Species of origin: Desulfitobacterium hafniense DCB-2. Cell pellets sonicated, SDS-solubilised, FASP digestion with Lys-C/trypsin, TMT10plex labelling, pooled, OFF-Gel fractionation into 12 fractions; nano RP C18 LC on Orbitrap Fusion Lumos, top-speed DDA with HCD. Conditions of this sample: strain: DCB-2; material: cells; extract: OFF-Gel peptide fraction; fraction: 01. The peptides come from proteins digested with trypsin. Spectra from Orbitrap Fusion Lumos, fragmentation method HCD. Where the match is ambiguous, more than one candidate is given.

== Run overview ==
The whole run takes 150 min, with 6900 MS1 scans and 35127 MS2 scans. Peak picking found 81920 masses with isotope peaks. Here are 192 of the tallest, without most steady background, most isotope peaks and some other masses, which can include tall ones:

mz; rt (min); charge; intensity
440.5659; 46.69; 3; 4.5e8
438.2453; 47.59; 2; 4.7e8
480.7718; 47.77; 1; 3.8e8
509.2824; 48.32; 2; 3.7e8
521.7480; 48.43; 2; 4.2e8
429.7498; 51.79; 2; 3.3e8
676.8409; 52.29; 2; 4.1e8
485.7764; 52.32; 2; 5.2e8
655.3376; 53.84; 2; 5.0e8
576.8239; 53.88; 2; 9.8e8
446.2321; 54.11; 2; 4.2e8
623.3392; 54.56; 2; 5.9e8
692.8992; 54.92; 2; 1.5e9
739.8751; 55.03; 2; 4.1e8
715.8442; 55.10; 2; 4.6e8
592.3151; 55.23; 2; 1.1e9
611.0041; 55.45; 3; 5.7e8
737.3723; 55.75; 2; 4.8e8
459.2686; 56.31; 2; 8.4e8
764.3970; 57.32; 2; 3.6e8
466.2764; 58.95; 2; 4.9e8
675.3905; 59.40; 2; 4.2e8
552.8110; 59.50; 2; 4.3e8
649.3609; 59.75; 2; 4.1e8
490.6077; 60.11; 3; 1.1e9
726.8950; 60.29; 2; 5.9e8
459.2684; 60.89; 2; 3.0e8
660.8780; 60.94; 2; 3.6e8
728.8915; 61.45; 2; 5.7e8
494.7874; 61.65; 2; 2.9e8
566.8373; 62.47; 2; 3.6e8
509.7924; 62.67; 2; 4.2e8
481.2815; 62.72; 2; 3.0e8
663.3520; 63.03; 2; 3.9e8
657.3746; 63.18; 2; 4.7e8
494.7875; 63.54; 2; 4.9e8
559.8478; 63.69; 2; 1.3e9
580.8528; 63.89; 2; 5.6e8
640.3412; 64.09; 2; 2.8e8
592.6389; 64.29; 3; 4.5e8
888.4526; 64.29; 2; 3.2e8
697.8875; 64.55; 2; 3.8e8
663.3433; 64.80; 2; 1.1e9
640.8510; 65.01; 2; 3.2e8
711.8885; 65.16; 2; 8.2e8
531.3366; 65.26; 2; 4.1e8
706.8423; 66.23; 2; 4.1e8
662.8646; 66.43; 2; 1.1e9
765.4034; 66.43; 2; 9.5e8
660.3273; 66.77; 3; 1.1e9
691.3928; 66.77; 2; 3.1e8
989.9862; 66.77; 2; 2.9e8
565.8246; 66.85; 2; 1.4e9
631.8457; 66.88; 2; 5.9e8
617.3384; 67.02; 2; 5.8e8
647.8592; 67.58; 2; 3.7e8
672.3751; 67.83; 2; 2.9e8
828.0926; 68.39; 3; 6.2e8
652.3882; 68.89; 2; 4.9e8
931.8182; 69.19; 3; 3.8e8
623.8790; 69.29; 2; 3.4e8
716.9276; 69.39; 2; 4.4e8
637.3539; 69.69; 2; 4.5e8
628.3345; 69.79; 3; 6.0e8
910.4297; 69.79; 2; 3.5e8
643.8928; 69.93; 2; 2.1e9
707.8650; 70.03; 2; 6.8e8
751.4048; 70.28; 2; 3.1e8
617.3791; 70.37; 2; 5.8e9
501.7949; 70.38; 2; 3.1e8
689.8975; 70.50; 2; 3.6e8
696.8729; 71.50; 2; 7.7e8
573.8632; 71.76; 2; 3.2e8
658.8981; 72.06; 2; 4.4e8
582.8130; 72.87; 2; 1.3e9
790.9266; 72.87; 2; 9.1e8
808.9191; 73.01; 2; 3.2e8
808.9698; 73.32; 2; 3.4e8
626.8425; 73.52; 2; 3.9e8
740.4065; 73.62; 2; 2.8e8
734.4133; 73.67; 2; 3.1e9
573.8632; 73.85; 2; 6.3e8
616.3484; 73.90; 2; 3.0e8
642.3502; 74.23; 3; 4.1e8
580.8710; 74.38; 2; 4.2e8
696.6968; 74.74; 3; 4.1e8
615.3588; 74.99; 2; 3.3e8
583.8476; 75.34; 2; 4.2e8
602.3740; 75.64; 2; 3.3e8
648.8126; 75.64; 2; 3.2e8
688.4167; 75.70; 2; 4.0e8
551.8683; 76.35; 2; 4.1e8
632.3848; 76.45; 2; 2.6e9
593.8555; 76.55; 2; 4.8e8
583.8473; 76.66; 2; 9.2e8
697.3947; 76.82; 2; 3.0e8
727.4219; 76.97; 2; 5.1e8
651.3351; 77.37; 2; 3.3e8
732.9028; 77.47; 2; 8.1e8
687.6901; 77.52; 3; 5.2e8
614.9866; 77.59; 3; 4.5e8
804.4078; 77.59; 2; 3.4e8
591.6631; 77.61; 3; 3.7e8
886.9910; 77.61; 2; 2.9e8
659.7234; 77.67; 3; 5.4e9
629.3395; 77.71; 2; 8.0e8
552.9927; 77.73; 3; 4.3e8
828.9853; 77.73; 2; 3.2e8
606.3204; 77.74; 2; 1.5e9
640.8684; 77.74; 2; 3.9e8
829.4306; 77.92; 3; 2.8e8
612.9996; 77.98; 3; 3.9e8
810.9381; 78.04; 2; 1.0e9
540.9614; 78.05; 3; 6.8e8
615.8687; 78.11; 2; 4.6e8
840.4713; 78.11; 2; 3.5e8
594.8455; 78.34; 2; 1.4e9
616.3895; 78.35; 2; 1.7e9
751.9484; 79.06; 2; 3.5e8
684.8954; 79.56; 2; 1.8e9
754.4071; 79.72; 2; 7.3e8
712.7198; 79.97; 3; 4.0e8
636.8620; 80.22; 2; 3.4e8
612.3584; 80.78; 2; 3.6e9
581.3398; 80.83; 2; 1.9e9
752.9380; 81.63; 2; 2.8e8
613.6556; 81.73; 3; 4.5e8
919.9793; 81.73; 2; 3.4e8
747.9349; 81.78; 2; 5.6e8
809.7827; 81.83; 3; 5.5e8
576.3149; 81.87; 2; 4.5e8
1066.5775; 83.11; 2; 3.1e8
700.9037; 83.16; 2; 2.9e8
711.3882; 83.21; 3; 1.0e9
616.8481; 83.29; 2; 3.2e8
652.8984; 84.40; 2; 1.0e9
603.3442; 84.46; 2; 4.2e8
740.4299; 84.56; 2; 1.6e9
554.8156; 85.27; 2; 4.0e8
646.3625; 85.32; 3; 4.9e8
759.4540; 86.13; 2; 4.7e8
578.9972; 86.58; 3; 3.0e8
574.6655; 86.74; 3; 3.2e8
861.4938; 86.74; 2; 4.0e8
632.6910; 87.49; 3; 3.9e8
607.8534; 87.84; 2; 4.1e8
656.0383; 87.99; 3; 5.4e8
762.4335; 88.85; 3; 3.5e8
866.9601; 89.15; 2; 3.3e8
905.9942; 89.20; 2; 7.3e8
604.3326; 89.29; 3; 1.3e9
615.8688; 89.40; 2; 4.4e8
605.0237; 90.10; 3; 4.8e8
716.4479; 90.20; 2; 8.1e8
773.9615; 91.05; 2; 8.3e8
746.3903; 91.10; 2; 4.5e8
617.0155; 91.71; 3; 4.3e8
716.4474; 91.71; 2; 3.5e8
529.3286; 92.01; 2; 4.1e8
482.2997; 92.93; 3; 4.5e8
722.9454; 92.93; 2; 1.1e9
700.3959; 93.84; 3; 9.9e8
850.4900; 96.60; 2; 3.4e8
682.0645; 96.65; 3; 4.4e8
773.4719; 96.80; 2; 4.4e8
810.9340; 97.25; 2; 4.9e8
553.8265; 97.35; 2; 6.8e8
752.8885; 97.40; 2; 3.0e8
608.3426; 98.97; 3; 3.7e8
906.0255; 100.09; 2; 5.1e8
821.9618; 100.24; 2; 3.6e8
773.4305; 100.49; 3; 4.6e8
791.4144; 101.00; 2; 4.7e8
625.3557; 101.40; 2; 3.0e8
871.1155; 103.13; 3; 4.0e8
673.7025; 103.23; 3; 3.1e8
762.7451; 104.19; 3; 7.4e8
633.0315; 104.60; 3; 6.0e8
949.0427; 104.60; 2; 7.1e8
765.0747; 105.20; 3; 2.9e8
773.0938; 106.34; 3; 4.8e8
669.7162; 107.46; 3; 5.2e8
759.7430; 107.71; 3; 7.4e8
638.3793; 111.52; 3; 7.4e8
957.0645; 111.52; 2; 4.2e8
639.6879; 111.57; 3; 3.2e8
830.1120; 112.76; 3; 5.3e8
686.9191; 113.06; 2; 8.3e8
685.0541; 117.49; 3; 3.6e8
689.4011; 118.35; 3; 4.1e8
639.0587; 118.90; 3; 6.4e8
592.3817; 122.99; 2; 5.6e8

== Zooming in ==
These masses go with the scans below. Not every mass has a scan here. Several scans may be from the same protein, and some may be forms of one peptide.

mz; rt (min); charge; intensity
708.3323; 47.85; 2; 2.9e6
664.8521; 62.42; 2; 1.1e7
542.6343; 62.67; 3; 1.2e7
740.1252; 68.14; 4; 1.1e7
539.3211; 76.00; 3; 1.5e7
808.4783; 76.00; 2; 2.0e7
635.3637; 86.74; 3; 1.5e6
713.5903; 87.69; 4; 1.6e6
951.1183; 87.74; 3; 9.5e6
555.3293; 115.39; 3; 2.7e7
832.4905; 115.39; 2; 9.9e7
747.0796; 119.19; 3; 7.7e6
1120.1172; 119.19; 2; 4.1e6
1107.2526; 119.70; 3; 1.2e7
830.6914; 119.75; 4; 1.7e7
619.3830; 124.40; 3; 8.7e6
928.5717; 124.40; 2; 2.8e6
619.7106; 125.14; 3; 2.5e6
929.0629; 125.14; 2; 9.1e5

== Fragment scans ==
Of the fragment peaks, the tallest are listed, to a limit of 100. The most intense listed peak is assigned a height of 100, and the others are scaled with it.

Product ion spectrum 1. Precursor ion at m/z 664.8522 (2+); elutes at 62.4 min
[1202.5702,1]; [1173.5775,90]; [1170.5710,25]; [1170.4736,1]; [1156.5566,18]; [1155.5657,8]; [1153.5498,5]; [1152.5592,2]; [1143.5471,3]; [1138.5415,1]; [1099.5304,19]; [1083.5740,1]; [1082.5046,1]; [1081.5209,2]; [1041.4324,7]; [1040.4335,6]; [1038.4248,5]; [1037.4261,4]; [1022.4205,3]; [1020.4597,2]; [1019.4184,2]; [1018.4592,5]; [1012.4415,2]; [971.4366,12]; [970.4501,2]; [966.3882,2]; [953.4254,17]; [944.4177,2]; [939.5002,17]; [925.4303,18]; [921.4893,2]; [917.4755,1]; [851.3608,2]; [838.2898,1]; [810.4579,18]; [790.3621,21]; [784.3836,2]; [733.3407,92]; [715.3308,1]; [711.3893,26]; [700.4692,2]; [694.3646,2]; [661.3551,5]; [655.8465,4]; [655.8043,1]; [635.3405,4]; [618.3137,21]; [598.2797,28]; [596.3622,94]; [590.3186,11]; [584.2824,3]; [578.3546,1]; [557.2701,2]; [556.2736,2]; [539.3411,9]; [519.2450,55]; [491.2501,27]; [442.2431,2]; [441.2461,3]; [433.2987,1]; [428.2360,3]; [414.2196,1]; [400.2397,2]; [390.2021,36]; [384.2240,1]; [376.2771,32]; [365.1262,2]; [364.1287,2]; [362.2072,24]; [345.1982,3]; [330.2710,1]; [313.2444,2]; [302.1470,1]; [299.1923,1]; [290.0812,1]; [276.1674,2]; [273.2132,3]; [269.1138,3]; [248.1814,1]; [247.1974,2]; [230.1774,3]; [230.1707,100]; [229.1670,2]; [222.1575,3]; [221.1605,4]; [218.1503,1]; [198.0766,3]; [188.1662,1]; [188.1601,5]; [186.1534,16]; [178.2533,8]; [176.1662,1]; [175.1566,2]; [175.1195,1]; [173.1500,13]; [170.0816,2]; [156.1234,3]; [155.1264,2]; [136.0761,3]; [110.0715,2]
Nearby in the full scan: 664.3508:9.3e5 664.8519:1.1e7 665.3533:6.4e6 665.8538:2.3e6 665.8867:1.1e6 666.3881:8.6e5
Labelled peaks: 376.2771 [y1]; 539.3411 [y2]; 596.3622 [y3]; 711.3893 [y4]; 810.4579 [y5]; 939.5002 [y6]; 390.2021 [b1]; 519.2450 [b2]; 618.3137 [b3]; 733.3407 [b4]; 790.3621 [b5]; 953.4254 [b6]; 578.3546 [y3-H2O]; 694.3646 [y4-NH3]; 921.4893 [y6-H2O]; 715.3308 [b4-H2O]; 362.2072 [a1]; 491.2501 [a2]; 590.3186 [a3]; 925.4303 [a6]; 655.8465 [precursor-H2O++]; 136.0761 [imm(Y)]; 230.1707 [intact tag]
Putative peptide: (+229.16)-C(+57.02)EVDGYK(+229.16), 99%

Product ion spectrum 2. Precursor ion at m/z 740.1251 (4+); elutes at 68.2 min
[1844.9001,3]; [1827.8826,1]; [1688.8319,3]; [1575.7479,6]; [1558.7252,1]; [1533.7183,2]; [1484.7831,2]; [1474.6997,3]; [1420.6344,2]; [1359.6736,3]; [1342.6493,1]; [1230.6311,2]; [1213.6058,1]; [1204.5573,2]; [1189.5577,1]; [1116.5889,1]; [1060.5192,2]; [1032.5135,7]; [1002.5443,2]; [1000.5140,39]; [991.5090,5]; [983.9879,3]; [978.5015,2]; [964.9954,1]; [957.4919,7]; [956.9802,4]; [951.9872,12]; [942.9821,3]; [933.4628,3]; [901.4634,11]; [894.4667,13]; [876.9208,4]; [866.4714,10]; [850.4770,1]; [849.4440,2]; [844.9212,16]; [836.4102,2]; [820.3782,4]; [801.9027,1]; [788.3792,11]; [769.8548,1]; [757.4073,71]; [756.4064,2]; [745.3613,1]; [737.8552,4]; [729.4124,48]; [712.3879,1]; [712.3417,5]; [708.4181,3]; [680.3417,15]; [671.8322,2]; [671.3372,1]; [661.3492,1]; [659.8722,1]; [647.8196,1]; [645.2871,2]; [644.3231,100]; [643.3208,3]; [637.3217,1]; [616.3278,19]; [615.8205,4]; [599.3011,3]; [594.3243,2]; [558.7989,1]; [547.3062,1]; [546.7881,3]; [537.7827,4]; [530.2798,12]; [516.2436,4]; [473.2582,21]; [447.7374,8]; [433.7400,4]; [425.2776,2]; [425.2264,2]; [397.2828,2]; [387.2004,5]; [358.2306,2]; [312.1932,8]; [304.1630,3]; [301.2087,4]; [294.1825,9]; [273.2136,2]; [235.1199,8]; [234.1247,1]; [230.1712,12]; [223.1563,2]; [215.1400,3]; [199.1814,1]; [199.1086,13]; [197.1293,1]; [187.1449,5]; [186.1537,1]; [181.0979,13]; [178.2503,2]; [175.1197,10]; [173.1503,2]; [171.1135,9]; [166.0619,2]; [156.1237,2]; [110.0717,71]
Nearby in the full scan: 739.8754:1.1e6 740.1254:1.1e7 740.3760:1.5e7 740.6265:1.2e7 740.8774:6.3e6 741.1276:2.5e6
Labelled peaks: 175.1197 [y1]; 304.1630 [y2]; 647.8196 [y8++]; 712.3417 [y9++]; 769.8548 [y10++]; 820.3782 [y11++]; 876.9208 [y12++]; 933.4628 [y13++]; 983.9879 [y14++]; 1032.5135 [y15++]; 301.2087 [b1]; 358.2306 [b2]; 473.2582 [b3]; 530.2798 [b4]; 644.3231 [b5]; 757.4073 [b6]; 894.4667 [b7]; 447.7374 [b7++]; 546.7881 [b9++]; 659.8722 [b11++]; 387.2004 [y3-CH4SO]; 516.2436 [y4-CH4SO]; 645.2871 [y5-CH4SO]; 1002.5443 [y6-CH4SO]; 1230.6311 [y8-CH4SO]; 615.8205 [y8-CH4SO++]; 1359.6736 [y9-CH4SO]; 680.3417 [y9-CH4SO++]; 1474.6997 [y10-CH4SO]; 737.8552 [y10-CH4SO++]; 1575.7479 [y11-CH4SO]; 788.3792 [y11-CH4SO++]; 1688.8319 [y12-CH4SO]; 844.9212 [y12-CH4SO++]; 901.4634 [y13-CH4SO++]; 951.9872 [y14-CH4SO++]; 1000.5140 [y15-CH4SO++]; 537.7827 [b9-H2O++]; 594.3243 [b10-H2O++]; 1116.5889 [b17-NH3++]; 273.2136 [a1]; 616.3278 [a5]; 729.4124 [a6]; 866.4714 [a7]; 171.1135 [PT-CO internal]; 181.0979 [PT-H2O internal]; 187.1449 [TI-CO internal]; 197.1293 [TI-H2O internal]; 199.1086 [PT internal]; 215.1400 [TI internal]; 235.1199 [HP internal]; 294.1825 [PTI-H2O internal]; 312.1932 [PTI internal]; 425.2776 [PTIL internal]; 110.0717 [imm(H)]; 230.1712 [intact tag]
Putative peptide: (+229.16)-AGDGNLHPTILTDENNK(+229.16)EEM(+15.99)ER, 99%

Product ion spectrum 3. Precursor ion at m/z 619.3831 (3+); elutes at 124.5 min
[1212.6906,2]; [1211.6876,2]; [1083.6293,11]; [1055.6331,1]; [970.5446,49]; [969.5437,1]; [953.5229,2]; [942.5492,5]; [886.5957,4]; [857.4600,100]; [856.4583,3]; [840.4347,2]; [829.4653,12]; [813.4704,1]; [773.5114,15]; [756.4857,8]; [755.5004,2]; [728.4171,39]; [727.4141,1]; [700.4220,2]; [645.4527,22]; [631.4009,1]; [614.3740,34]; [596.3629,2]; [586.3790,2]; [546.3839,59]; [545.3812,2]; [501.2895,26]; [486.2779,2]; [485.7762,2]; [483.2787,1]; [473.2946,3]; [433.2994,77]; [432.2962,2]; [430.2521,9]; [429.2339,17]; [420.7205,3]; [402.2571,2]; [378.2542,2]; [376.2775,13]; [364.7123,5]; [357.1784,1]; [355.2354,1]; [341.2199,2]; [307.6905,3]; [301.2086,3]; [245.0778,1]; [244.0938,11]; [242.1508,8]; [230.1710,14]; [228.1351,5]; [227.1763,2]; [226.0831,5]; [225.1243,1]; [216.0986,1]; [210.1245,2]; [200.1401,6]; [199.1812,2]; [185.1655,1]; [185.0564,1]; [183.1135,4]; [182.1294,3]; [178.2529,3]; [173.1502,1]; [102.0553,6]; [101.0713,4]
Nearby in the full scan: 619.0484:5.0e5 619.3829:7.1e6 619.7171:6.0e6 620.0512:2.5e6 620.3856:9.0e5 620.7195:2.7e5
Labelled peaks: 376.2775 [y1]; 433.2994 [y2]; 546.3839 [y3]; 645.4527 [y4]; 773.5114 [y5]; 886.5957 [y6]; 301.2086 [b1]; 430.2521 [b2]; 501.2895 [b3]; 614.3740 [b4]; 728.4171 [b5]; 857.4600 [b6]; 970.5446 [b7]; 1083.6293 [b8]; 1211.6876 [b9]; 756.4857 [y5-NH3]; 483.2787 [b3-H2O]; 596.3629 [b4-H2O]; 840.4347 [b6-NH3]; 953.5229 [b7-NH3]; 402.2571 [a2]; 473.2946 [a3]; 586.3790 [a4]; 700.4220 [a5]; 829.4653 [a6]; 942.5492 [a7]; 1055.6331 [a8]; 199.1812 [LI-CO internal]; 200.1401 [LN-CO internal]; 216.0986 [NE-CO internal]; 226.0831 [NE-H2O internal]; 227.1763 [LI internal]; 228.1351 [LN internal]; 242.1508 [IQ internal]; 244.0938 [NE internal]; 341.2199 [IQV internal]; 355.2354 [LIQ internal]; 357.1784 [LNE internal]; 101.0713 [imm(Q)]; 102.0553 [imm(E)]; 230.1710 [intact tag]; 1212.6906 [b9 iso1]
Putative peptide: (+229.16)-AEALNELIQVLGK(+229.16), 99%

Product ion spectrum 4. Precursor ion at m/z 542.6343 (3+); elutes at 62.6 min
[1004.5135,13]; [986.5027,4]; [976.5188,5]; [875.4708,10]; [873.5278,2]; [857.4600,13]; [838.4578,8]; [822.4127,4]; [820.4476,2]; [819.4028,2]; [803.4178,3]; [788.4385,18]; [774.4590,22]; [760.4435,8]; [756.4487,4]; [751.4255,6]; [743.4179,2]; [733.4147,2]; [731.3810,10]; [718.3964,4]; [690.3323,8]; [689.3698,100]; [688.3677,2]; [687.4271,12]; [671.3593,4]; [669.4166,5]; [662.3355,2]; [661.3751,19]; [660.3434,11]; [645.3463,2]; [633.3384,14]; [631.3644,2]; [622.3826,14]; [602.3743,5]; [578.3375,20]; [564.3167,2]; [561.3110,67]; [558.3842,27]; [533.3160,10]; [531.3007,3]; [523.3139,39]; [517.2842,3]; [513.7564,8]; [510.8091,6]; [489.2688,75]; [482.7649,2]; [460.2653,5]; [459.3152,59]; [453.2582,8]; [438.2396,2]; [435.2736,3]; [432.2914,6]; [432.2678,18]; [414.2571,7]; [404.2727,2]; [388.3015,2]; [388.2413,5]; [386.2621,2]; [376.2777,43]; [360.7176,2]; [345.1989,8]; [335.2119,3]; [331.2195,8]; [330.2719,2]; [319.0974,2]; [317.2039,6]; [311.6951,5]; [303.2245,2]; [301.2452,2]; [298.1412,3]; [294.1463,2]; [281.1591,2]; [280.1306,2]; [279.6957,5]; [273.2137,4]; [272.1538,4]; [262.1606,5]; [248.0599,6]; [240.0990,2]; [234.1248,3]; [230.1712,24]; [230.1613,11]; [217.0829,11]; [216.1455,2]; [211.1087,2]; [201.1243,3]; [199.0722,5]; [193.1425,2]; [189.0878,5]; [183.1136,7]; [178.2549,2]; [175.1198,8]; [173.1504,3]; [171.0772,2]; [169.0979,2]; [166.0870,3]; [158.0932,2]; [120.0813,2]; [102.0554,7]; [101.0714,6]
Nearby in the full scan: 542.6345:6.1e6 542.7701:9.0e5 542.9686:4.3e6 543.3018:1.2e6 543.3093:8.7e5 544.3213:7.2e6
Labelled peaks: 376.2777 [y1]; 523.3139 [y2]; 262.1606 [y2++]; 622.3826 [y3]; 311.6951 [y3++]; 751.4255 [y4]; 838.4578 [y5]; 331.2195 [b1]; 432.2678 [b2]; 561.3110 [b3]; 689.3698 [b4]; 788.4385 [b5]; 875.4708 [b6]; 1004.5135 [b7]; 459.3152 [y2-CH4SO]; 230.1613 [y2-CH4SO++]; 558.3842 [y3-CH4SO]; 279.6957 [y3-CH4SO++]; 687.4271 [y4-CH4SO]; 733.4147 [y4-H2O]; 774.4590 [y5-CH4SO]; 820.4476 [y5-H2O]; 873.5278 [y6-CH4SO]; 460.2653 [y6-H2O++]; 414.2571 [b2-H2O]; 671.3593 [b4-H2O]; 857.4600 [b6-H2O]; 986.5027 [b7-H2O]; 303.2245 [a1]; 404.2727 [a2]; 533.3160 [a3]; 661.3751 [a4]; 760.4435 [a5]; 976.5188 [a7]; 189.0878 [SE-CO internal]; 199.0722 [SE-H2O internal]; 217.0829 [SE internal]; 101.0714 [imm(Q)]; 102.0554 [imm(E)]; 230.1712 [intact tag]
Putative peptide: (+229.16)-TTEQVSEVM(+15.99)K(+229.16), 99%

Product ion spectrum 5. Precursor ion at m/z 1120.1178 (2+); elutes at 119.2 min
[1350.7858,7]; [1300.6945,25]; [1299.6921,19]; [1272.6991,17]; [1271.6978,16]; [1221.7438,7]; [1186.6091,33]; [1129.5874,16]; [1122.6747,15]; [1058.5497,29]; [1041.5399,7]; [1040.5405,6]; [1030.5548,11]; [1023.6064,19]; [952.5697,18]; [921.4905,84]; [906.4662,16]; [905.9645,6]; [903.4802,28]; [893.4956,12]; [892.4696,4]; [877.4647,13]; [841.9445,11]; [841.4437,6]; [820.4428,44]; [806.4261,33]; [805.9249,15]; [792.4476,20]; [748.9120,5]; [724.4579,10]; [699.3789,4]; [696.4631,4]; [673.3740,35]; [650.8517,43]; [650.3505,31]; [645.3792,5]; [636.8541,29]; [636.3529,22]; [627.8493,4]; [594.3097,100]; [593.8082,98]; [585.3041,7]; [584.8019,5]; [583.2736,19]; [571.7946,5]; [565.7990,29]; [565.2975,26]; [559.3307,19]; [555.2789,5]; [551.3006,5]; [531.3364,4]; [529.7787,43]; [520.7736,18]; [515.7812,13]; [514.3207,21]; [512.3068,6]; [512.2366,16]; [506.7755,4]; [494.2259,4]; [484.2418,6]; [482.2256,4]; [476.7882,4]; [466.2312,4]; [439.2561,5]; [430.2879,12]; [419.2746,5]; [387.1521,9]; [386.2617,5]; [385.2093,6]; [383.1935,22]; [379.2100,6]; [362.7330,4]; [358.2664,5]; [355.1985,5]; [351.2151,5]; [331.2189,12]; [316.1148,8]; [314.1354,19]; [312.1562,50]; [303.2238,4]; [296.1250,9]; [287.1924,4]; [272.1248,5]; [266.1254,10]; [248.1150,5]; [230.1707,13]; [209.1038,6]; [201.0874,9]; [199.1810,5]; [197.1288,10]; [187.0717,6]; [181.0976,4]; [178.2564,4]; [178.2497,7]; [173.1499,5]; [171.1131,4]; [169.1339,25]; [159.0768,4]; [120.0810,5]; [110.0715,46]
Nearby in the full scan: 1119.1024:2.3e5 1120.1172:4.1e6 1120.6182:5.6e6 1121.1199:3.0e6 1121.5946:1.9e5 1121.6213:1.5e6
Labelled peaks: 331.2189 [b1]; 430.2879 [b2]; 559.3307 [b3]; 673.3740 [b4]; 820.4428 [b5]; 921.4905 [b6]; 1058.5497 [b7]; 1129.5874 [b8]; 1186.6091 [b9]; 593.8082 [b9++]; 1299.6921 [b10]; 650.3505 [b10++]; 805.9249 [b13++]; 841.4437 [b14++]; 905.9645 [b15++]; 903.4802 [b6-H2O]; 1040.5405 [b7-H2O]; 584.8019 [b9-H2O++]; 303.2238 [a1]; 531.3364 [a3]; 645.3792 [a4]; 792.4476 [a5]; 893.4956 [a6]; 1030.5548 [a7]; 1271.6978 [a10]; 266.1254 [HAG internal]; 272.1248 [AEA internal]; 312.1562 [PVD internal]; 316.1148 [DAE internal]; 379.2100 [HAGL internal]; 383.1935 [PVDA internal]; 385.2093 [AEAI internal]; 387.1521 [DAEA internal]; 512.2366 [PVDAE internal]; 583.2736 [PVDAEA internal]; 110.0715 [imm(H)]; 120.0810 [imm(F)]; 230.1707 [intact tag]; 594.3097 [b9++ iso1]; 650.8517 [b10++ iso1]; 841.9445 [b14++ iso1]; 1041.5399 [b7-H2O iso1]; 1272.6991 [a10 iso1]; 1300.6945 [b10 iso1]
Putative peptide: (+229.16)-TVENFTHAGLPVDAEAILL, 99%

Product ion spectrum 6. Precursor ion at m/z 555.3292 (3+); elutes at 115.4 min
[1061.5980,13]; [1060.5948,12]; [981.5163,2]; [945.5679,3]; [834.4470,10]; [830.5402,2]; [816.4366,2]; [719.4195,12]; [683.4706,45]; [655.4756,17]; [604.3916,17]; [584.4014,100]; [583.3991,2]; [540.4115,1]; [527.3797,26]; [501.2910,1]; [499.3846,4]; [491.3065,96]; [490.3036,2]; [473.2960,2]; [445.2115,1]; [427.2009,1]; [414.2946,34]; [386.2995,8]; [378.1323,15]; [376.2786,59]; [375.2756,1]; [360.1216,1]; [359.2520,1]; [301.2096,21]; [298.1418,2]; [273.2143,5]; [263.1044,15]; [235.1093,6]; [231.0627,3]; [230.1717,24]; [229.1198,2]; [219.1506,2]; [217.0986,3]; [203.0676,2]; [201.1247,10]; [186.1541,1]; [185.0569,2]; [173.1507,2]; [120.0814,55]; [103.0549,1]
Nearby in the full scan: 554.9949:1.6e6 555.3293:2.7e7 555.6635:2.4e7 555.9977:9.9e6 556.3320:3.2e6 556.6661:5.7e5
Labelled peaks: 376.2786 [y1]; 491.3065 [y2]; 604.3916 [y3]; 719.4195 [y4]; 834.4470 [y5]; 981.5163 [y6]; 301.2096 [b1]; 414.2946 [b2]; 527.3797 [b3]; 584.4014 [b4]; 683.4706 [b5]; 830.5402 [b6]; 945.5679 [b7]; 1060.5948 [b8]; 359.2520 [y1-NH3]; 473.2960 [y2-H2O]; 816.4366 [y5-H2O]; 273.2143 [a1]; 386.2995 [a2]; 499.3846 [a3]; 655.4756 [a5]; 201.1247 [DI-CO internal]; 203.0676 [DD-CO internal]; 229.1198 [DI internal]; 231.0627 [DD internal]; 235.1093 [FD-CO internal]; 263.1044 [FD internal]; 378.1323 [FDD internal]; 120.0814 [imm(F)]; 230.1717 [intact tag]; 1061.5980 [b8 iso1]
Putative peptide: (+229.16)-ALLGVFDDIDK(+229.16), 99%

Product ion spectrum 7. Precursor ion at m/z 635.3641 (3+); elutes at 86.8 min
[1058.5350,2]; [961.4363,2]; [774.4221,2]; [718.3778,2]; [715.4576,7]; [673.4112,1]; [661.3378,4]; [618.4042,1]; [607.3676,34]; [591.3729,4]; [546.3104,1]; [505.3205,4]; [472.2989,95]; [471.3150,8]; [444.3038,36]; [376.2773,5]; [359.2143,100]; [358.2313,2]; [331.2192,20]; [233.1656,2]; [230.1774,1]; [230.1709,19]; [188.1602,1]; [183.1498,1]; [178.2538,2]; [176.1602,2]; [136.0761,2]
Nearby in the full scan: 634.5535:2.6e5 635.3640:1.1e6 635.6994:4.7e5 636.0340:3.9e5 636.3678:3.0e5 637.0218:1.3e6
Labelled peaks: 376.2773 [y1]; 505.3205 [y2]; 618.4042 [y3]; 715.4576 [y4]; 358.2313 [y4++]; 546.3104 [b4]; 661.3378 [b5]; 774.4221 [b6]; 1058.5350 [b10-H2O]; 230.1709 [intact tag]
Putative peptide: (+229.16)-GSATN(+0.98)LSGGTIPIEK(+229.16), 90%

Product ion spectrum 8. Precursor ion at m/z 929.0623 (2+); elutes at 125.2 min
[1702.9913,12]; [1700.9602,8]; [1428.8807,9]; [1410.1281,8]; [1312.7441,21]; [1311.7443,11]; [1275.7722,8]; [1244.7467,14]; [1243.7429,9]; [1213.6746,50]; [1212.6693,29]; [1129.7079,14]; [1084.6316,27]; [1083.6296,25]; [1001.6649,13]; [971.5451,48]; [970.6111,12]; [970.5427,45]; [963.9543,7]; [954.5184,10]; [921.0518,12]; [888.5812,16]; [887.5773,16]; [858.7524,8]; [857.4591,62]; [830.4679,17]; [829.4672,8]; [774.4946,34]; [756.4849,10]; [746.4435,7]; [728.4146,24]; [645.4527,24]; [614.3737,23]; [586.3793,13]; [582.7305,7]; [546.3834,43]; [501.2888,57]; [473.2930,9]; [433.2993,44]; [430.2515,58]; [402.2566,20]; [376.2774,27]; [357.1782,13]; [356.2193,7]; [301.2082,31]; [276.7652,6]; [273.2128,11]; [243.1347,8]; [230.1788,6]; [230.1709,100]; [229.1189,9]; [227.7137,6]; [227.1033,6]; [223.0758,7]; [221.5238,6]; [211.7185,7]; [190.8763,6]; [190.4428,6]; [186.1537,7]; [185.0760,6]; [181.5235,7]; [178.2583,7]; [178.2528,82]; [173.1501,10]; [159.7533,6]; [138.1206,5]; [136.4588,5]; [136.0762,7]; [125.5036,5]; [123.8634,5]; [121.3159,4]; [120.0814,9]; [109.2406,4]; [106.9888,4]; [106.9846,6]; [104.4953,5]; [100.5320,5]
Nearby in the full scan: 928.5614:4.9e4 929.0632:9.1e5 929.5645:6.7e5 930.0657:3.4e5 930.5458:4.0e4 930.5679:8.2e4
Relative to scan 3, this peptide measures about 0.98 Da heavier. Shared peaks include that scan's b5, b6, b7, b8, y1, y2, y3 and y4. Moved by the same mass: that scan's b9 to 1212.6693, y5 to 774.4946, y6 to 887.5773.
Labelled peaks: 376.2774 [y1]; 433.2993 [y2]; 546.3834 [y3]; 645.4527 [y4]; 774.4946 [y5]; 887.5773 [y6]; 1129.7079 [y8]; 1243.7429 [y9]; 301.2082 [b1]; 430.2515 [b2]; 501.2888 [b3]; 614.3737 [b4]; 728.4146 [b5]; 857.4591 [b6]; 970.5427 [b7]; 1083.6296 [b8]; 1212.6693 [b9]; 1311.7443 [b10]; 273.2128 [a1]; 402.2566 [a2]; 473.2930 [a3]; 586.3793 [a4]; 829.4672 [a6]; 229.1189 [Q(+0.98)V internal]; 243.1347 [EL internal]; 356.2193 [ELI internal]; 357.1782 [LNE internal]; 230.1709 [intact tag]; 888.5812 [y6 iso1]; 971.5451 [b7 iso1]; 1084.6316 [b8 iso1]
Putative peptide: (+229.16)-AEALNELIQ(+0.98)VLGK(+229.16), 99%

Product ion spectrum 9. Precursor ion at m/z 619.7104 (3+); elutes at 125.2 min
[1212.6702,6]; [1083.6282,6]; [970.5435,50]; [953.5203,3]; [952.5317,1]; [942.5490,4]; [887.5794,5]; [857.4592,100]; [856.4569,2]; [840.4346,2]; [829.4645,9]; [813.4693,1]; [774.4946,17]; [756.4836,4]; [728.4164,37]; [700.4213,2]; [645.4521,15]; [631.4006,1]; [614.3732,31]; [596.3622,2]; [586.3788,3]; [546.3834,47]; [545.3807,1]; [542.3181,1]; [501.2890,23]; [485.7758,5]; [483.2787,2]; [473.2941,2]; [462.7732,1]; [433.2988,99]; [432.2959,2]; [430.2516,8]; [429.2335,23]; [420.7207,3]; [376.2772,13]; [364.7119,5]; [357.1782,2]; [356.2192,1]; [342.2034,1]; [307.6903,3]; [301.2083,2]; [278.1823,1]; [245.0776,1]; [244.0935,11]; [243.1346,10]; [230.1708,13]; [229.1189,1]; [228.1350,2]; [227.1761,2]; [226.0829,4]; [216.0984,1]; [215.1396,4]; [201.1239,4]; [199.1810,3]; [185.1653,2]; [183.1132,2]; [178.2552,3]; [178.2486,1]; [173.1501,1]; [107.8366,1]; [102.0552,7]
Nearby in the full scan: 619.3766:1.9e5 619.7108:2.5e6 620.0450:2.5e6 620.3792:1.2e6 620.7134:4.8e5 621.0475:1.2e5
Same neutral mass as scan 8, in a different charge state and at about the same time. The peaks in common include that scan's b8, b9, y1, y2, y3, y4, y5 and y6.
Labelled peaks: 376.2772 [y1]; 433.2988 [y2]; 546.3834 [y3]; 645.4521 [y4]; 774.4946 [y5]; 887.5794 [y6]; 301.2083 [b1]; 430.2516 [b2]; 501.2890 [b3]; 614.3732 [b4]; 728.4164 [b5]; 857.4592 [b6]; 970.5435 [b7]; 1083.6282 [b8]; 1212.6702 [b9]; 483.2787 [b3-H2O]; 596.3622 [b4-H2O]; 840.4346 [b6-NH3]; 952.5317 [b7-H2O]; 953.5203 [b7-NH3]; 473.2941 [a3]; 586.3788 [a4]; 700.4213 [a5]; 829.4645 [a6]; 942.5490 [a7]; 199.1810 [LI-CO internal]; 201.1239 [Q(+0.98)V-CO internal]; 215.1396 [EL-CO internal]; 216.0984 [NE-CO internal]; 226.0829 [NE-H2O internal]; 227.1761 [LI internal]; 228.1350 [LN internal]; 229.1189 [Q(+0.98)V internal]; 243.1346 [EL internal]; 244.0935 [NE internal]; 342.2034 [IQ(+0.98)V internal]; 356.2192 [ELI internal]; 357.1782 [LNE internal]; 102.0552 [imm(E)]; 230.1708 [intact tag]
Putative peptide: (+229.16)-AEALNELIQ(+0.98)VLGK(+229.16), 99%

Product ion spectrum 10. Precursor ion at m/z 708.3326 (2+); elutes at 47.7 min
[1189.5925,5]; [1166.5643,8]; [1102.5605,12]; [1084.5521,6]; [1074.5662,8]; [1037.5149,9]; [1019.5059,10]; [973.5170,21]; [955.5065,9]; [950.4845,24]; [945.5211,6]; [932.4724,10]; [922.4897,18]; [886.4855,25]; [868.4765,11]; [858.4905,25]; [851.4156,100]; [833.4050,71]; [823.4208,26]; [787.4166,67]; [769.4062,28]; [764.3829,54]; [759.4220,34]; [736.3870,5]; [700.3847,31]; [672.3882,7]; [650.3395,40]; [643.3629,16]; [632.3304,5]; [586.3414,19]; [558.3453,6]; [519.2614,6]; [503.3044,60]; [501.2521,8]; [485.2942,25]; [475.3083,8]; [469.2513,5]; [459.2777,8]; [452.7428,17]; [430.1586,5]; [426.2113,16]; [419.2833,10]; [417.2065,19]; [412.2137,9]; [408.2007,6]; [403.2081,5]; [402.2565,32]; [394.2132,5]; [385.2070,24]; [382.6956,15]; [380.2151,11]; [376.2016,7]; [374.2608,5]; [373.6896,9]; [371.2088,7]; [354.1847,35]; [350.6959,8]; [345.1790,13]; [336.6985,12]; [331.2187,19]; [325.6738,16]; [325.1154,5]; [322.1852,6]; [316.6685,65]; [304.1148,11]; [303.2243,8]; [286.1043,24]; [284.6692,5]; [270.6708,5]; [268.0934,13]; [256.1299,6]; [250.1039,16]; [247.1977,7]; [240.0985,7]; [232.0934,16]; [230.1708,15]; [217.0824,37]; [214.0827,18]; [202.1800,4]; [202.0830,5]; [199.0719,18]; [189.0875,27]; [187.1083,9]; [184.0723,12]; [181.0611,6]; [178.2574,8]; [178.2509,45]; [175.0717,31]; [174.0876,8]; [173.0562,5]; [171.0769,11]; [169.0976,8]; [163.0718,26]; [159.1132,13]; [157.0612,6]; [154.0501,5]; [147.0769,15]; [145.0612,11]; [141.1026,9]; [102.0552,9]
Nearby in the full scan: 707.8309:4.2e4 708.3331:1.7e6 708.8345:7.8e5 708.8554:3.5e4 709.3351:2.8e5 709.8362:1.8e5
Labelled peaks: 163.0718 [y2]; 250.1039 [y3]; 331.2187 [b1]; 402.2565 [b2]; 503.3044 [b3]; 650.3395 [b4]; 764.3829 [b6]; 851.4156 [b7]; 950.4845 [b8]; 1037.5149 [b9]; 1166.5643 [b10]; 145.0612 [y2-H2O]; 232.0934 [y3-H2O]; 485.2942 [b3-H2O]; 586.3414 [b4-CH4SO]; 632.3304 [b4-H2O]; 643.3629 [b5-CH4SO]; 700.3847 [b6-CH4SO]; 787.4166 [b7-CH4SO]; 833.4050 [b7-H2O]; 886.4855 [b8-CH4SO]; 932.4724 [b8-H2O]; 973.5170 [b9-CH4SO]; 1019.5059 [b9-H2O]; 1102.5605 [b10-CH4SO]; 1189.5925 [b11-CH4SO]; 303.2243 [a1]; 374.2608 [a2]; 475.3083 [a3]; 736.3870 [a6]; 823.4208 [a7]; 922.4897 [a8]; 184.0723 [GGS-H2O internal]; 202.0830 [GGS internal]; 286.1043 [SES-H2O internal]; 304.1148 [SES internal]; 102.0552 [imm(E)]; 230.1708 [intact tag]
Putative peptide: (+229.16)-TATM(+15.99)GGSVSESSG, 99%

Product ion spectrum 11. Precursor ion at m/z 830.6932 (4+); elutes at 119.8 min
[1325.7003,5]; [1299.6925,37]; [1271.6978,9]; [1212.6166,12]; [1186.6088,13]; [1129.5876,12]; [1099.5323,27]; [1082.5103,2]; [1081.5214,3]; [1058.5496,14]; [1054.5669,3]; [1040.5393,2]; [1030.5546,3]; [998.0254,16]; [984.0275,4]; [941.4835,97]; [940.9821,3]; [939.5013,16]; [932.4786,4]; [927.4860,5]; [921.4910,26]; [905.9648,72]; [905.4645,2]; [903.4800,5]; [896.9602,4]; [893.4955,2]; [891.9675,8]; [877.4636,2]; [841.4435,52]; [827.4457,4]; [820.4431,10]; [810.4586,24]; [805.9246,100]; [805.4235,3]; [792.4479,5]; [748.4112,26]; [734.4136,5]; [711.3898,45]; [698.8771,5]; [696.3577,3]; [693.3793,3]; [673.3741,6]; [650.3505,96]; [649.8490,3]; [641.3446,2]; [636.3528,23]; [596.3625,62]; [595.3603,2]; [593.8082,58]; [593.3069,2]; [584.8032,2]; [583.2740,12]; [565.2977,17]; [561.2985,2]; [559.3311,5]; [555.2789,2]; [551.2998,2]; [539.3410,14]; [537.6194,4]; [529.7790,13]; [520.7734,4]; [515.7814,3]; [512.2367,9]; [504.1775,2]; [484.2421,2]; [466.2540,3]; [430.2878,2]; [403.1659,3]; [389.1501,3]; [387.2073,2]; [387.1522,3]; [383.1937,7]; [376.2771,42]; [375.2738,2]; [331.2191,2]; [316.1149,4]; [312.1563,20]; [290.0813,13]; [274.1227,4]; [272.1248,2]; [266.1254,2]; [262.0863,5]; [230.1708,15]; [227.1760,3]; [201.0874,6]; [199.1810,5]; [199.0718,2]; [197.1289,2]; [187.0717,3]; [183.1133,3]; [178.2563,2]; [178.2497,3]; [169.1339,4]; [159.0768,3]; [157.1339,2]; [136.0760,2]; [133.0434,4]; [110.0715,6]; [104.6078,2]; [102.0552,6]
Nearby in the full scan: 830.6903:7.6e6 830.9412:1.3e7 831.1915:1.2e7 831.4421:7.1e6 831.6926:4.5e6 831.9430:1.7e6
Relative to scan 5, the neutral mass is about 1080.52 Da heavier. The peaks in common include that scan's b8, b9, b9++, b10, b10++, b13++, b14++ and b15++.
Labelled peaks: 376.2771 [y1]; 539.3410 [y2]; 596.3625 [y3]; 711.3898 [y4]; 810.4586 [y5]; 939.5013 [y6]; 1099.5323 [y7]; 1212.6166 [y8]; 1325.7003 [y9]; 331.2191 [b1]; 430.2878 [b2]; 559.3311 [b3]; 673.3741 [b4]; 820.4431 [b5]; 921.4910 [b6]; 1058.5496 [b7]; 529.7790 [b7++]; 1129.5876 [b8]; 565.2977 [b8++]; 1186.6088 [b9]; 593.8082 [b9++]; 1299.6925 [b10]; 650.3505 [b10++]; 698.8771 [b11++]; 748.4112 [b12++]; 805.9246 [b13++]; 841.4435 [b14++]; 905.9648 [b15++]; 941.4835 [b16++]; 998.0254 [b17++]; 1054.5669 [b18++]; 693.3793 [y4-H2O]; 792.4479 [y5-H2O]; 1081.5214 [y7-H2O]; 1082.5103 [y7-NH3]; 903.4800 [b6-H2O]; 1040.5393 [b7-H2O]; 520.7734 [b7-H2O++]; 584.8032 [b9-H2O++]; 641.3446 [b10-H2O++]; 896.9602 [b15-H2O++]; 932.4786 [b16-H2O++]; 893.4955 [a6]; 1030.5546 [a7]; 1271.6978 [a10]; 159.0768 [DA-CO internal]; 169.1339 [PV-CO internal]; 187.0717 [DA internal]; 197.1289 [PV internal]; 199.1810 [IL-CO internal]; 201.0874 [AE internal]; 227.1760 [IL internal]; 262.0863 [C(+57.02)E-CO internal]; 266.1254 [HAG internal]; 272.1248 [AEA internal]; 274.1227 [LC(+57.02) internal]; 290.0813 [C(+57.02)E internal]; 312.1563 [PVD internal]; 316.1149 [DAE internal]; 383.1937 [PVDA internal]; 387.1522 [DAEA internal]; 387.2073 [LLC(+57.02) internal]; 389.1501 [C(+57.02)EV internal]; 403.1659 [LC(+57.02)E internal]; 504.1775 [C(+57.02)EVD internal]; 512.2367 [PVDAE internal]; 583.2740 [PVDAEA internal]; 102.0552 [imm(E)]; 110.0715 [imm(H)]; 133.0434 [imm(C(cam))]; 136.0760 [imm(Y)]; 230.1708 [intact tag]
Putative peptide: (+229.16)-TVENFTHAGLPVDAEAILLC(+57.02)EVDGYK(+229.16), 99%

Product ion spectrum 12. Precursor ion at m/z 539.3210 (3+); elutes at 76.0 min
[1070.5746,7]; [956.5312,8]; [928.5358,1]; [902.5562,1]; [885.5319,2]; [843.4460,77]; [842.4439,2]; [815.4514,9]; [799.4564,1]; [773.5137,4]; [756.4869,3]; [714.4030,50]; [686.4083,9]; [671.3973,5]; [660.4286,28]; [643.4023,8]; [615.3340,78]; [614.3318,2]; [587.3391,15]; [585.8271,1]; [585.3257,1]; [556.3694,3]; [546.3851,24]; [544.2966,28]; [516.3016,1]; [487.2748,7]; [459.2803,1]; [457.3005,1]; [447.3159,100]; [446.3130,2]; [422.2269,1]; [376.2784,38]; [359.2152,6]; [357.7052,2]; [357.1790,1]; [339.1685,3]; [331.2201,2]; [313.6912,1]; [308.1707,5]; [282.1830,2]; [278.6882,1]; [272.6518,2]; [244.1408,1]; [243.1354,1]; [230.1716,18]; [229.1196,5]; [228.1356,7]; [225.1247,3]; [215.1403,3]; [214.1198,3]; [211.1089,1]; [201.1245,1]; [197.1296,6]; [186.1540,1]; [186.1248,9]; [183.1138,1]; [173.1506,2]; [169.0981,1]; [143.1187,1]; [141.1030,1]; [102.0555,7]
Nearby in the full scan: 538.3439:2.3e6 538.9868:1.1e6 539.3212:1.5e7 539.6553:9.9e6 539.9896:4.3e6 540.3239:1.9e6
Labelled peaks: 376.2784 [y1]; 447.3159 [y2]; 546.3851 [y3]; 660.4286 [y4]; 773.5137 [y5]; 902.5562 [y6]; 359.2152 [b1]; 487.2748 [b2]; 544.2966 [b3]; 615.3340 [b4]; 714.4030 [b5]; 843.4460 [b6]; 956.5312 [b7]; 1070.5746 [b8]; 643.4023 [y4-NH3]; 756.4869 [y5-NH3]; 885.5319 [y6-NH3]; 331.2201 [a1]; 459.2803 [a2]; 516.3016 [a3]; 587.3391 [a4]; 686.4083 [a5]; 815.4514 [a6]; 928.5358 [a7]; 186.1248 [NV-CO internal]; 201.1245 [VE-CO internal]; 211.1089 [VE-H2O internal]; 214.1198 [NV internal]; 215.1403 [EI-CO internal]; 225.1247 [EI-H2O internal]; 228.1356 [IN internal]; 229.1196 [VE internal]; 243.1354 [EI internal]; 339.1685 [EIN-H2O internal]; 357.1790 [EIN internal]; 102.0555 [imm(E)]; 230.1716 [intact tag]
Putative peptide: (+229.16)-EQGAVEINVAK(+229.16), 99%

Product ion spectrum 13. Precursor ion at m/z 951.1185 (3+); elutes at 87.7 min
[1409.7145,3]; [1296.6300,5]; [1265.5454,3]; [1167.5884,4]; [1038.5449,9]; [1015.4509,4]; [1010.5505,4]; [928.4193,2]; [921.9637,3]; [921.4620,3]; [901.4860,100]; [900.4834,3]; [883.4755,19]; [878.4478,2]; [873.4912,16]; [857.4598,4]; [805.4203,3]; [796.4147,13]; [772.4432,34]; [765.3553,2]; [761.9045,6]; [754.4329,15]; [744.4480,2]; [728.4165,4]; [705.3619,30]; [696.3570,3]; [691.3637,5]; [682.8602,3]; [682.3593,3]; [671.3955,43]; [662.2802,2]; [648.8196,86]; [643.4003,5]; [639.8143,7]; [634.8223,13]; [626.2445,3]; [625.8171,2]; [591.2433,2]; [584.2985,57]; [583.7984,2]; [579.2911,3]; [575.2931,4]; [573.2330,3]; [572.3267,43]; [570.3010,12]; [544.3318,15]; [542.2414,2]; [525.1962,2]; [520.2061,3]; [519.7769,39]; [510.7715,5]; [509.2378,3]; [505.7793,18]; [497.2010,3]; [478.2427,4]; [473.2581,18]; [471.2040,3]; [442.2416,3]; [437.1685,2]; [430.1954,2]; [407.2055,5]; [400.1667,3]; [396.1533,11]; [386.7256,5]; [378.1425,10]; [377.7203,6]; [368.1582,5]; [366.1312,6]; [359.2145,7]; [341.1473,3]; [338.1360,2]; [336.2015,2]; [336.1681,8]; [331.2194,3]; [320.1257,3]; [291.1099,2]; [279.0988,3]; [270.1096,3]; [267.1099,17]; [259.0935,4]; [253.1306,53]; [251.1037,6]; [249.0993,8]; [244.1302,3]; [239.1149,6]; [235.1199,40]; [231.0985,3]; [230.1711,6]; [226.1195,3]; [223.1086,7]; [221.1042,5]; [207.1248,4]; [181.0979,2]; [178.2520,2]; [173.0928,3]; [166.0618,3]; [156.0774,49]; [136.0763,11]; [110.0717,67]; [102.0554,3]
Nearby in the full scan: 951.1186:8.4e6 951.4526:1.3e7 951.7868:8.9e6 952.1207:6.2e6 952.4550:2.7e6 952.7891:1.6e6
Labelled peaks: 156.0774 [y1]; 253.1306 [y2]; 400.1667 [y3]; 471.2040 [y4]; 542.2414 [y5]; 359.2145 [b1]; 473.2581 [b2]; 572.3267 [b3]; 671.3955 [b4]; 772.4432 [b5]; 901.4860 [b6]; 1038.5449 [b7]; 519.7769 [b7++]; 1167.5884 [b8]; 584.2985 [b8++]; 1296.6300 [b9]; 648.8196 [b9++]; 1409.7145 [b10]; 705.3619 [b10++]; 761.9045 [b11++]; 805.4203 [b12++]; 235.1199 [y2-H2O]; 336.1681 [y3-CH4SO]; 407.2055 [y4-CH4SO]; 478.2427 [y5-CH4SO]; 579.2911 [y6-CH4SO]; 765.3553 [y8-CH4SO]; 928.4193 [y9-CH4SO]; 1015.4509 [y10-CH4SO]; 1265.5454 [y12-CH4SO]; 754.4329 [b5-H2O]; 883.4755 [b6-H2O]; 510.7715 [b7-H2O++]; 575.2931 [b8-H2O++]; 639.8143 [b9-H2O++]; 696.3570 [b10-H2O++]; 796.4147 [b12-H2O++]; 921.4620 [b14-H2O++]; 921.9637 [b14-NH3++]; 331.2194 [a1]; 544.3318 [a3]; 643.4003 [a4]; 744.4480 [a5]; 873.4912 [a6]; 1010.5505 [a7]; 173.0928 [AT internal]; 223.1086 [SY-CO internal]; 226.1195 [ATA-H2O internal]; 231.0985 [TE internal]; 239.1149 [EH-CO internal]; 244.1302 [ATA internal]; 249.0993 [EH-H2O internal]; 251.1037 [SY internal]; 259.0935 [EE internal]; 267.1099 [EH internal]; 279.0988 [YD internal]; 320.1257 [SYS-H2O internal]; 338.1360 [SYS internal]; 366.1312 [SYD internal]; 368.1582 [TEH internal]; 378.1425 [EHE-H2O internal]; 396.1533 [EHE internal]; 437.1685 [SYDA internal]; 497.2010 [TEHE internal]; 509.2378 [HEEL internal]; 525.1962 [EHEE internal]; 102.0554 [imm(E)]; 110.0717 [imm(H)]; 136.0763 [imm(Y)]; 230.1711 [intact tag]
Putative peptide: (+229.16)-ENVVTEHEELLSYSYDATAAM(+15.99)PH, 99%

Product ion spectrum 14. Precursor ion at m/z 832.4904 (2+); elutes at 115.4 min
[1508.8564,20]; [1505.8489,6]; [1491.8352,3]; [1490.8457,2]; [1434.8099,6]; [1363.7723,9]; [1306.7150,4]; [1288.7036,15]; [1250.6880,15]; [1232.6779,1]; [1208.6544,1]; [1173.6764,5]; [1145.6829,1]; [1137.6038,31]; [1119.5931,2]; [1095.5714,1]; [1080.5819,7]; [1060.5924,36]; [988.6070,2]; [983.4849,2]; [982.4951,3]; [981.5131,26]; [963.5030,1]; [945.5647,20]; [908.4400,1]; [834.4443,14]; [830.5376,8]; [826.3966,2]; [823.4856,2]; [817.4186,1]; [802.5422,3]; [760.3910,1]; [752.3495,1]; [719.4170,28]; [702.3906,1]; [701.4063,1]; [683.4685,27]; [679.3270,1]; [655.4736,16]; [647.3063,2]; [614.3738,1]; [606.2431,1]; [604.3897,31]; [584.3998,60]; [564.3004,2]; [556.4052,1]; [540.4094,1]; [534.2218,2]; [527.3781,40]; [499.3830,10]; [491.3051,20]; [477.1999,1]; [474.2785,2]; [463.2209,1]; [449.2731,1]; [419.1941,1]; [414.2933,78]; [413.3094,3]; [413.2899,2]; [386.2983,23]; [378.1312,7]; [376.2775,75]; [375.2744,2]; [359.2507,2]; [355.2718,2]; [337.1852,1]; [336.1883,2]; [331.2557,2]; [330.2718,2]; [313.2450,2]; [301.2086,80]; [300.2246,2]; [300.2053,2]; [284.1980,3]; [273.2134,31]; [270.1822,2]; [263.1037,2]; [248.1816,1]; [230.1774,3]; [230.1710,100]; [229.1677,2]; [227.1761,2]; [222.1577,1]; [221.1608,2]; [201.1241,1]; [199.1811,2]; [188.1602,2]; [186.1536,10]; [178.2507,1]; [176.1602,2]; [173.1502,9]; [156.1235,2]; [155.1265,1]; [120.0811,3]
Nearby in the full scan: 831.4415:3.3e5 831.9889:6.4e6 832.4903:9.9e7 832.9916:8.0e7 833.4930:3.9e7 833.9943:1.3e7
Same neutral mass as scan 6, in a different charge state and at about the same time. Shared peaks include that scan's b7, b8, y1, y2, y3, y4, y5 and y6.
Labelled peaks: 376.2775 [y1]; 491.3051 [y2]; 604.3897 [y3]; 719.4170 [y4]; 834.4443 [y5]; 981.5131 [y6]; 1080.5819 [y7]; 1137.6038 [y8]; 1250.6880 [y9]; 1363.7723 [y10]; 301.2086 [b1]; 414.2933 [b2]; 527.3781 [b3]; 584.3998 [b4]; 683.4685 [b5]; 830.5376 [b6]; 945.5647 [b7]; 1060.5924 [b8]; 1173.6764 [b9]; 1288.7036 [b10]; 359.2507 [y1-NH3]; 474.2785 [y2-NH3]; 701.4063 [y4-H2O]; 702.3906 [y4-NH3]; 817.4186 [y5-NH3]; 963.5030 [y6-H2O]; 1119.5931 [y8-H2O]; 1232.6779 [y9-H2O]; 273.2134 [a1]; 386.2983 [a2]; 499.3830 [a3]; 556.4052 [a4]; 655.4736 [a5]; 802.5422 [a6]; 1145.6829 [a9]; 823.4856 [precursor-H2O++]; 199.1811 [LL-CO internal]; 227.1761 [LL internal]; 263.1037 [FD internal]; 270.1822 [LGV internal]; 284.1980 [LLG internal]; 378.1312 [FDD internal]; 419.1941 [GVFD internal]; 477.1999 [VFDD internal]; 120.0811 [imm(F)]; 230.1710 [intact tag]
Putative peptide: (+229.16)-ALLGVFDDIDK(+229.16), 99%

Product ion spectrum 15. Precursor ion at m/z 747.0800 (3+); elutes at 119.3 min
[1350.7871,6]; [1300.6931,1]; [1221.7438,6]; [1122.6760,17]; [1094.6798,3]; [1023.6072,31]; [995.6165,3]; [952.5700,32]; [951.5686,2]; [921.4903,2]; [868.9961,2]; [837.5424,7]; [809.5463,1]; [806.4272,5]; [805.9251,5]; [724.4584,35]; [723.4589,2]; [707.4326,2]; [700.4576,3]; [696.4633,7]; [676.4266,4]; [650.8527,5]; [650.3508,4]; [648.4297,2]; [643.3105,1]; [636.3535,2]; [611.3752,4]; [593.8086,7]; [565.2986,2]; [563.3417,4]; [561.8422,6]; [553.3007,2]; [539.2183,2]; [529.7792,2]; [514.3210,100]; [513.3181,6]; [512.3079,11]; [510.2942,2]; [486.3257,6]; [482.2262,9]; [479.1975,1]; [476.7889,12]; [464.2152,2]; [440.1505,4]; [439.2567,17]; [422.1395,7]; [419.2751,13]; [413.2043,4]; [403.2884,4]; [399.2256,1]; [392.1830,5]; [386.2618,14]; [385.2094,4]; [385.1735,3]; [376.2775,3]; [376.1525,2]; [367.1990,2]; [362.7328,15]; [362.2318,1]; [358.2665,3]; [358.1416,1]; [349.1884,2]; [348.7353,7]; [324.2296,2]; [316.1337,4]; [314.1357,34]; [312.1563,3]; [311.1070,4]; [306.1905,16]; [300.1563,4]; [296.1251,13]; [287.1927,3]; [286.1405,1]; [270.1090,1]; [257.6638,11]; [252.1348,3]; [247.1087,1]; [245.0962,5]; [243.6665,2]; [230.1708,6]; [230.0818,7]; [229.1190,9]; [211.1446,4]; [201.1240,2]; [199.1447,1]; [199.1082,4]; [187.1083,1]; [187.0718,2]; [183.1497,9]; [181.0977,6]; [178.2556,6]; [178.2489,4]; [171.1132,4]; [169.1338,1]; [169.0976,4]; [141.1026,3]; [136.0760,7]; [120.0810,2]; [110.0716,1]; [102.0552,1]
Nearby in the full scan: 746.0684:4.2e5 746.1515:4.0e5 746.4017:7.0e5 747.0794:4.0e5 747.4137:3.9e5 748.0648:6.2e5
The same neutral mass as scan 5, at another charge and at about the same time. Recurring here: scan 5's b6, b9++, b10++ and b13++.
Labelled peaks: 921.4903 [b6]; 529.7792 [b7++]; 565.2986 [b8++]; 593.8086 [b9++]; 650.3508 [b10++]; 805.9251 [b13++]; 611.3752 [y6-H2O]; 102.0552 [imm(E)]; 110.0716 [imm(H)]; 120.0810 [imm(F)]; 230.1708 [intact tag]; 650.8527 [b10++ iso1]; 806.4272 [b13++ iso1]
Putative peptide: (+229.16)-TVENFTHAGLPVDAEAILL, 60%

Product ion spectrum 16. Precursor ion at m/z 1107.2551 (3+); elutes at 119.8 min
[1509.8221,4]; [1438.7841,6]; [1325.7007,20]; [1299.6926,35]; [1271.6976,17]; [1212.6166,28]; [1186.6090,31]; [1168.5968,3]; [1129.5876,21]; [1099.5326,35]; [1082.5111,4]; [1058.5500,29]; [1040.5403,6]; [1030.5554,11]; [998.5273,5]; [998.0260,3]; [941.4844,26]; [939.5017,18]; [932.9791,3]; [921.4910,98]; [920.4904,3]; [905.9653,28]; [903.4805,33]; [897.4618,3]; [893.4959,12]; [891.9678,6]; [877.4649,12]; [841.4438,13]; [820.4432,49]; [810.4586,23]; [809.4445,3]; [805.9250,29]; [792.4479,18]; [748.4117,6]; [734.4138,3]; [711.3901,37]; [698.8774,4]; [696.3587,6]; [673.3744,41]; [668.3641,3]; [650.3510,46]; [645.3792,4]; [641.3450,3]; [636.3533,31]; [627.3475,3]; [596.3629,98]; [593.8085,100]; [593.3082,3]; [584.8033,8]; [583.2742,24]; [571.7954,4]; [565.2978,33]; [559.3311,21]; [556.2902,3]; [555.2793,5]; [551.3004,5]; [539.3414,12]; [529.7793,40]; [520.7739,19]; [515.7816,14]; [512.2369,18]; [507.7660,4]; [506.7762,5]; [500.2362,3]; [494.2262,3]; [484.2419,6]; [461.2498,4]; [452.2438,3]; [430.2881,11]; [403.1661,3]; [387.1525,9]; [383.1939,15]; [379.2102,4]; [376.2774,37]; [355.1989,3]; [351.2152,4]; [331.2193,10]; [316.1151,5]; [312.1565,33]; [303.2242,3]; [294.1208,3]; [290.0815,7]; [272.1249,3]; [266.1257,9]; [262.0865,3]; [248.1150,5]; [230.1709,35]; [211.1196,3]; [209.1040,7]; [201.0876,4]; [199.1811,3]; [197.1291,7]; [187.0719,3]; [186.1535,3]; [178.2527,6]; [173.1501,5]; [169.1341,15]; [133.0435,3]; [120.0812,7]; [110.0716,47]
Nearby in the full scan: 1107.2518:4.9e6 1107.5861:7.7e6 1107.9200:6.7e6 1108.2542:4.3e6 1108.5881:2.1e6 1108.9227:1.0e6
Same neutral mass as scan 11, in a different charge state and at about the same time. The peaks in common include scan 11's y2, y3, y4, y5, y6, y7, y8 and y9.
Labelled peaks: 376.2774 [y1]; 539.3414 [y2]; 596.3629 [y3]; 711.3901 [y4]; 810.4586 [y5]; 939.5017 [y6]; 1099.5326 [y7]; 1212.6166 [y8]; 1325.7007 [y9]; 1438.7841 [y10]; 1509.8221 [y11]; 331.2193 [b1]; 430.2881 [b2]; 559.3311 [b3]; 673.3744 [b4]; 820.4432 [b5]; 921.4910 [b6]; 1058.5500 [b7]; 529.7793 [b7++]; 1129.5876 [b8]; 565.2978 [b8++]; 1186.6090 [b9]; 593.8085 [b9++]; 1299.6926 [b10]; 650.3510 [b10++]; 698.8774 [b11++]; 748.4117 [b12++]; 805.9250 [b13++]; 841.4438 [b14++]; 905.9653 [b15++]; 941.4844 [b16++]; 998.0260 [b17++]; 792.4479 [y5-H2O]; 461.2498 [y6-H2O++]; 1082.5111 [y7-NH3]; 903.4805 [b6-H2O]; 1040.5403 [b7-H2O]; 520.7739 [b7-H2O++]; 556.2902 [b8-H2O++]; 1168.5968 [b9-H2O]; 584.8033 [b9-H2O++]; 641.3450 [b10-H2O++]; 932.9791 [b16-NH3++]; 303.2242 [a1]; 645.3792 [a4]; 893.4959 [a6]; 1030.5554 [a7]; 1271.6976 [a10]; 169.1341 [PV-CO internal]; 187.0719 [DA internal]; 197.1291 [PV internal]; 201.0876 [AE internal]; 209.1040 [HA internal]; 262.0865 [C(+57.02)E-CO internal]; 266.1257 [HAG internal]; 272.1249 [AEA internal]; 290.0815 [C(+57.02)E internal]; 312.1565 [PVD internal]; 316.1151 [DAE internal]; 379.2102 [HAGL internal]; 383.1939 [PVDA internal]; 387.1525 [DAEA internal]; 403.1661 [LC(+57.02)E internal]; 512.2369 [PVDAE internal]; 583.2742 [PVDAEA internal]; 110.0716 [imm(H)]; 120.0812 [imm(F)]; 133.0435 [imm(C(cam))]; 230.1709 [intact tag]; 998.5273 [b17++ iso1]
Putative peptide: (+229.16)-TVENFTHAGLPVDAEAILLC(+57.02)EVDGYK(+229.16), 99%

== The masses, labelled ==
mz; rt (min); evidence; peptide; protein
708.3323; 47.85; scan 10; (+229.16)-TATM(+15.99)GGSVSESSG; FAD linked oxidase domain protein (B8FWM1)
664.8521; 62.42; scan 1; (+229.16)-C(+57.02)EVDGYK(+229.16); FAD linked oxidase domain protein (B8FWM1)
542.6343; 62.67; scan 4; (+229.16)-TTEQVSEVM(+15.99)K(+229.16); FAD linked oxidase domain protein (B8FWM1)
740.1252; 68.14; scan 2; (+229.16)-AGDGNLHPTILTDENNK(+229.16)EEM(+15.99)ER; FAD linked oxidase domain protein (B8FWM1)
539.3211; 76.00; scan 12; (+229.16)-EQGAVEINVAK(+229.16); FAD linked oxidase domain protein (B8FWM1)
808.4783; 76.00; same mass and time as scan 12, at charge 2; (+229.16)-EQGAVEINVAK(+229.16); FAD linked oxidase domain protein (B8FWM1)
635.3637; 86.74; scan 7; (+229.16)-GSATN(+0.98)LSGGTIPIEK(+229.16); FAD linked oxidase domain protein (B8FWM1)
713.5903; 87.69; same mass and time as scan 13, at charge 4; (+229.16)-ENVVTEHEELLSYSYDATAAM(+15.99)PH; FAD linked oxidase domain protein (B8FWM1)
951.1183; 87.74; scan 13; (+229.16)-ENVVTEHEELLSYSYDATAAM(+15.99)PH; FAD linked oxidase domain protein (B8FWM1)
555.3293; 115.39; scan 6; (+229.16)-ALLGVFDDIDK(+229.16); FAD linked oxidase domain protein (B8FWM1)
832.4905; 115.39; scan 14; (+229.16)-ALLGVFDDIDK(+229.16); FAD linked oxidase domain protein (B8FWM1)
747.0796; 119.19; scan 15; (+229.16)-TVENFTHAGLPVDAEAILL (uncertain); FAD linked oxidase domain protein (B8FWM1), if the peptide is right
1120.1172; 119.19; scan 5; (+229.16)-TVENFTHAGLPVDAEAILL; FAD linked oxidase domain protein (B8FWM1)
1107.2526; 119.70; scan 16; (+229.16)-TVENFTHAGLPVDAEAILLC(+57.02)EVDGYK(+229.16); FAD linked oxidase domain protein (B8FWM1)
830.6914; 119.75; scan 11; (+229.16)-TVENFTHAGLPVDAEAILLC(+57.02)EVDGYK(+229.16); FAD linked oxidase domain protein (B8FWM1)
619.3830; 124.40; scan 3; (+229.16)-AEALNELIQVLGK(+229.16); FAD linked oxidase domain protein (B8FWM1)
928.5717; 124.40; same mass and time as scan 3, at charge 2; (+229.16)-AEALNELIQVLGK(+229.16); FAD linked oxidase domain protein (B8FWM1)
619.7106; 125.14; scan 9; (+229.16)-AEALNELIQ(+0.98)VLGK(+229.16); FAD linked oxidase domain protein (B8FWM1)
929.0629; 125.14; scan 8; (+229.16)-AEALNELIQ(+0.98)VLGK(+229.16); FAD linked oxidase domain protein (B8FWM1)

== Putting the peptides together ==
- Scans 1, 2, 3, 4, 5, 6, 7, 8, 9, 10, 11, 12, 13, 14 and 16: 11 peptides of FAD linked oxidase domain protein (Dhaf_4518, B8FWM1). These scans cover residues 4-39, 50-59, 72-86, 139-151, 223-233, 261-286, 302-312 and 374-395 of its 462 residues. Scan 15 may belong here too.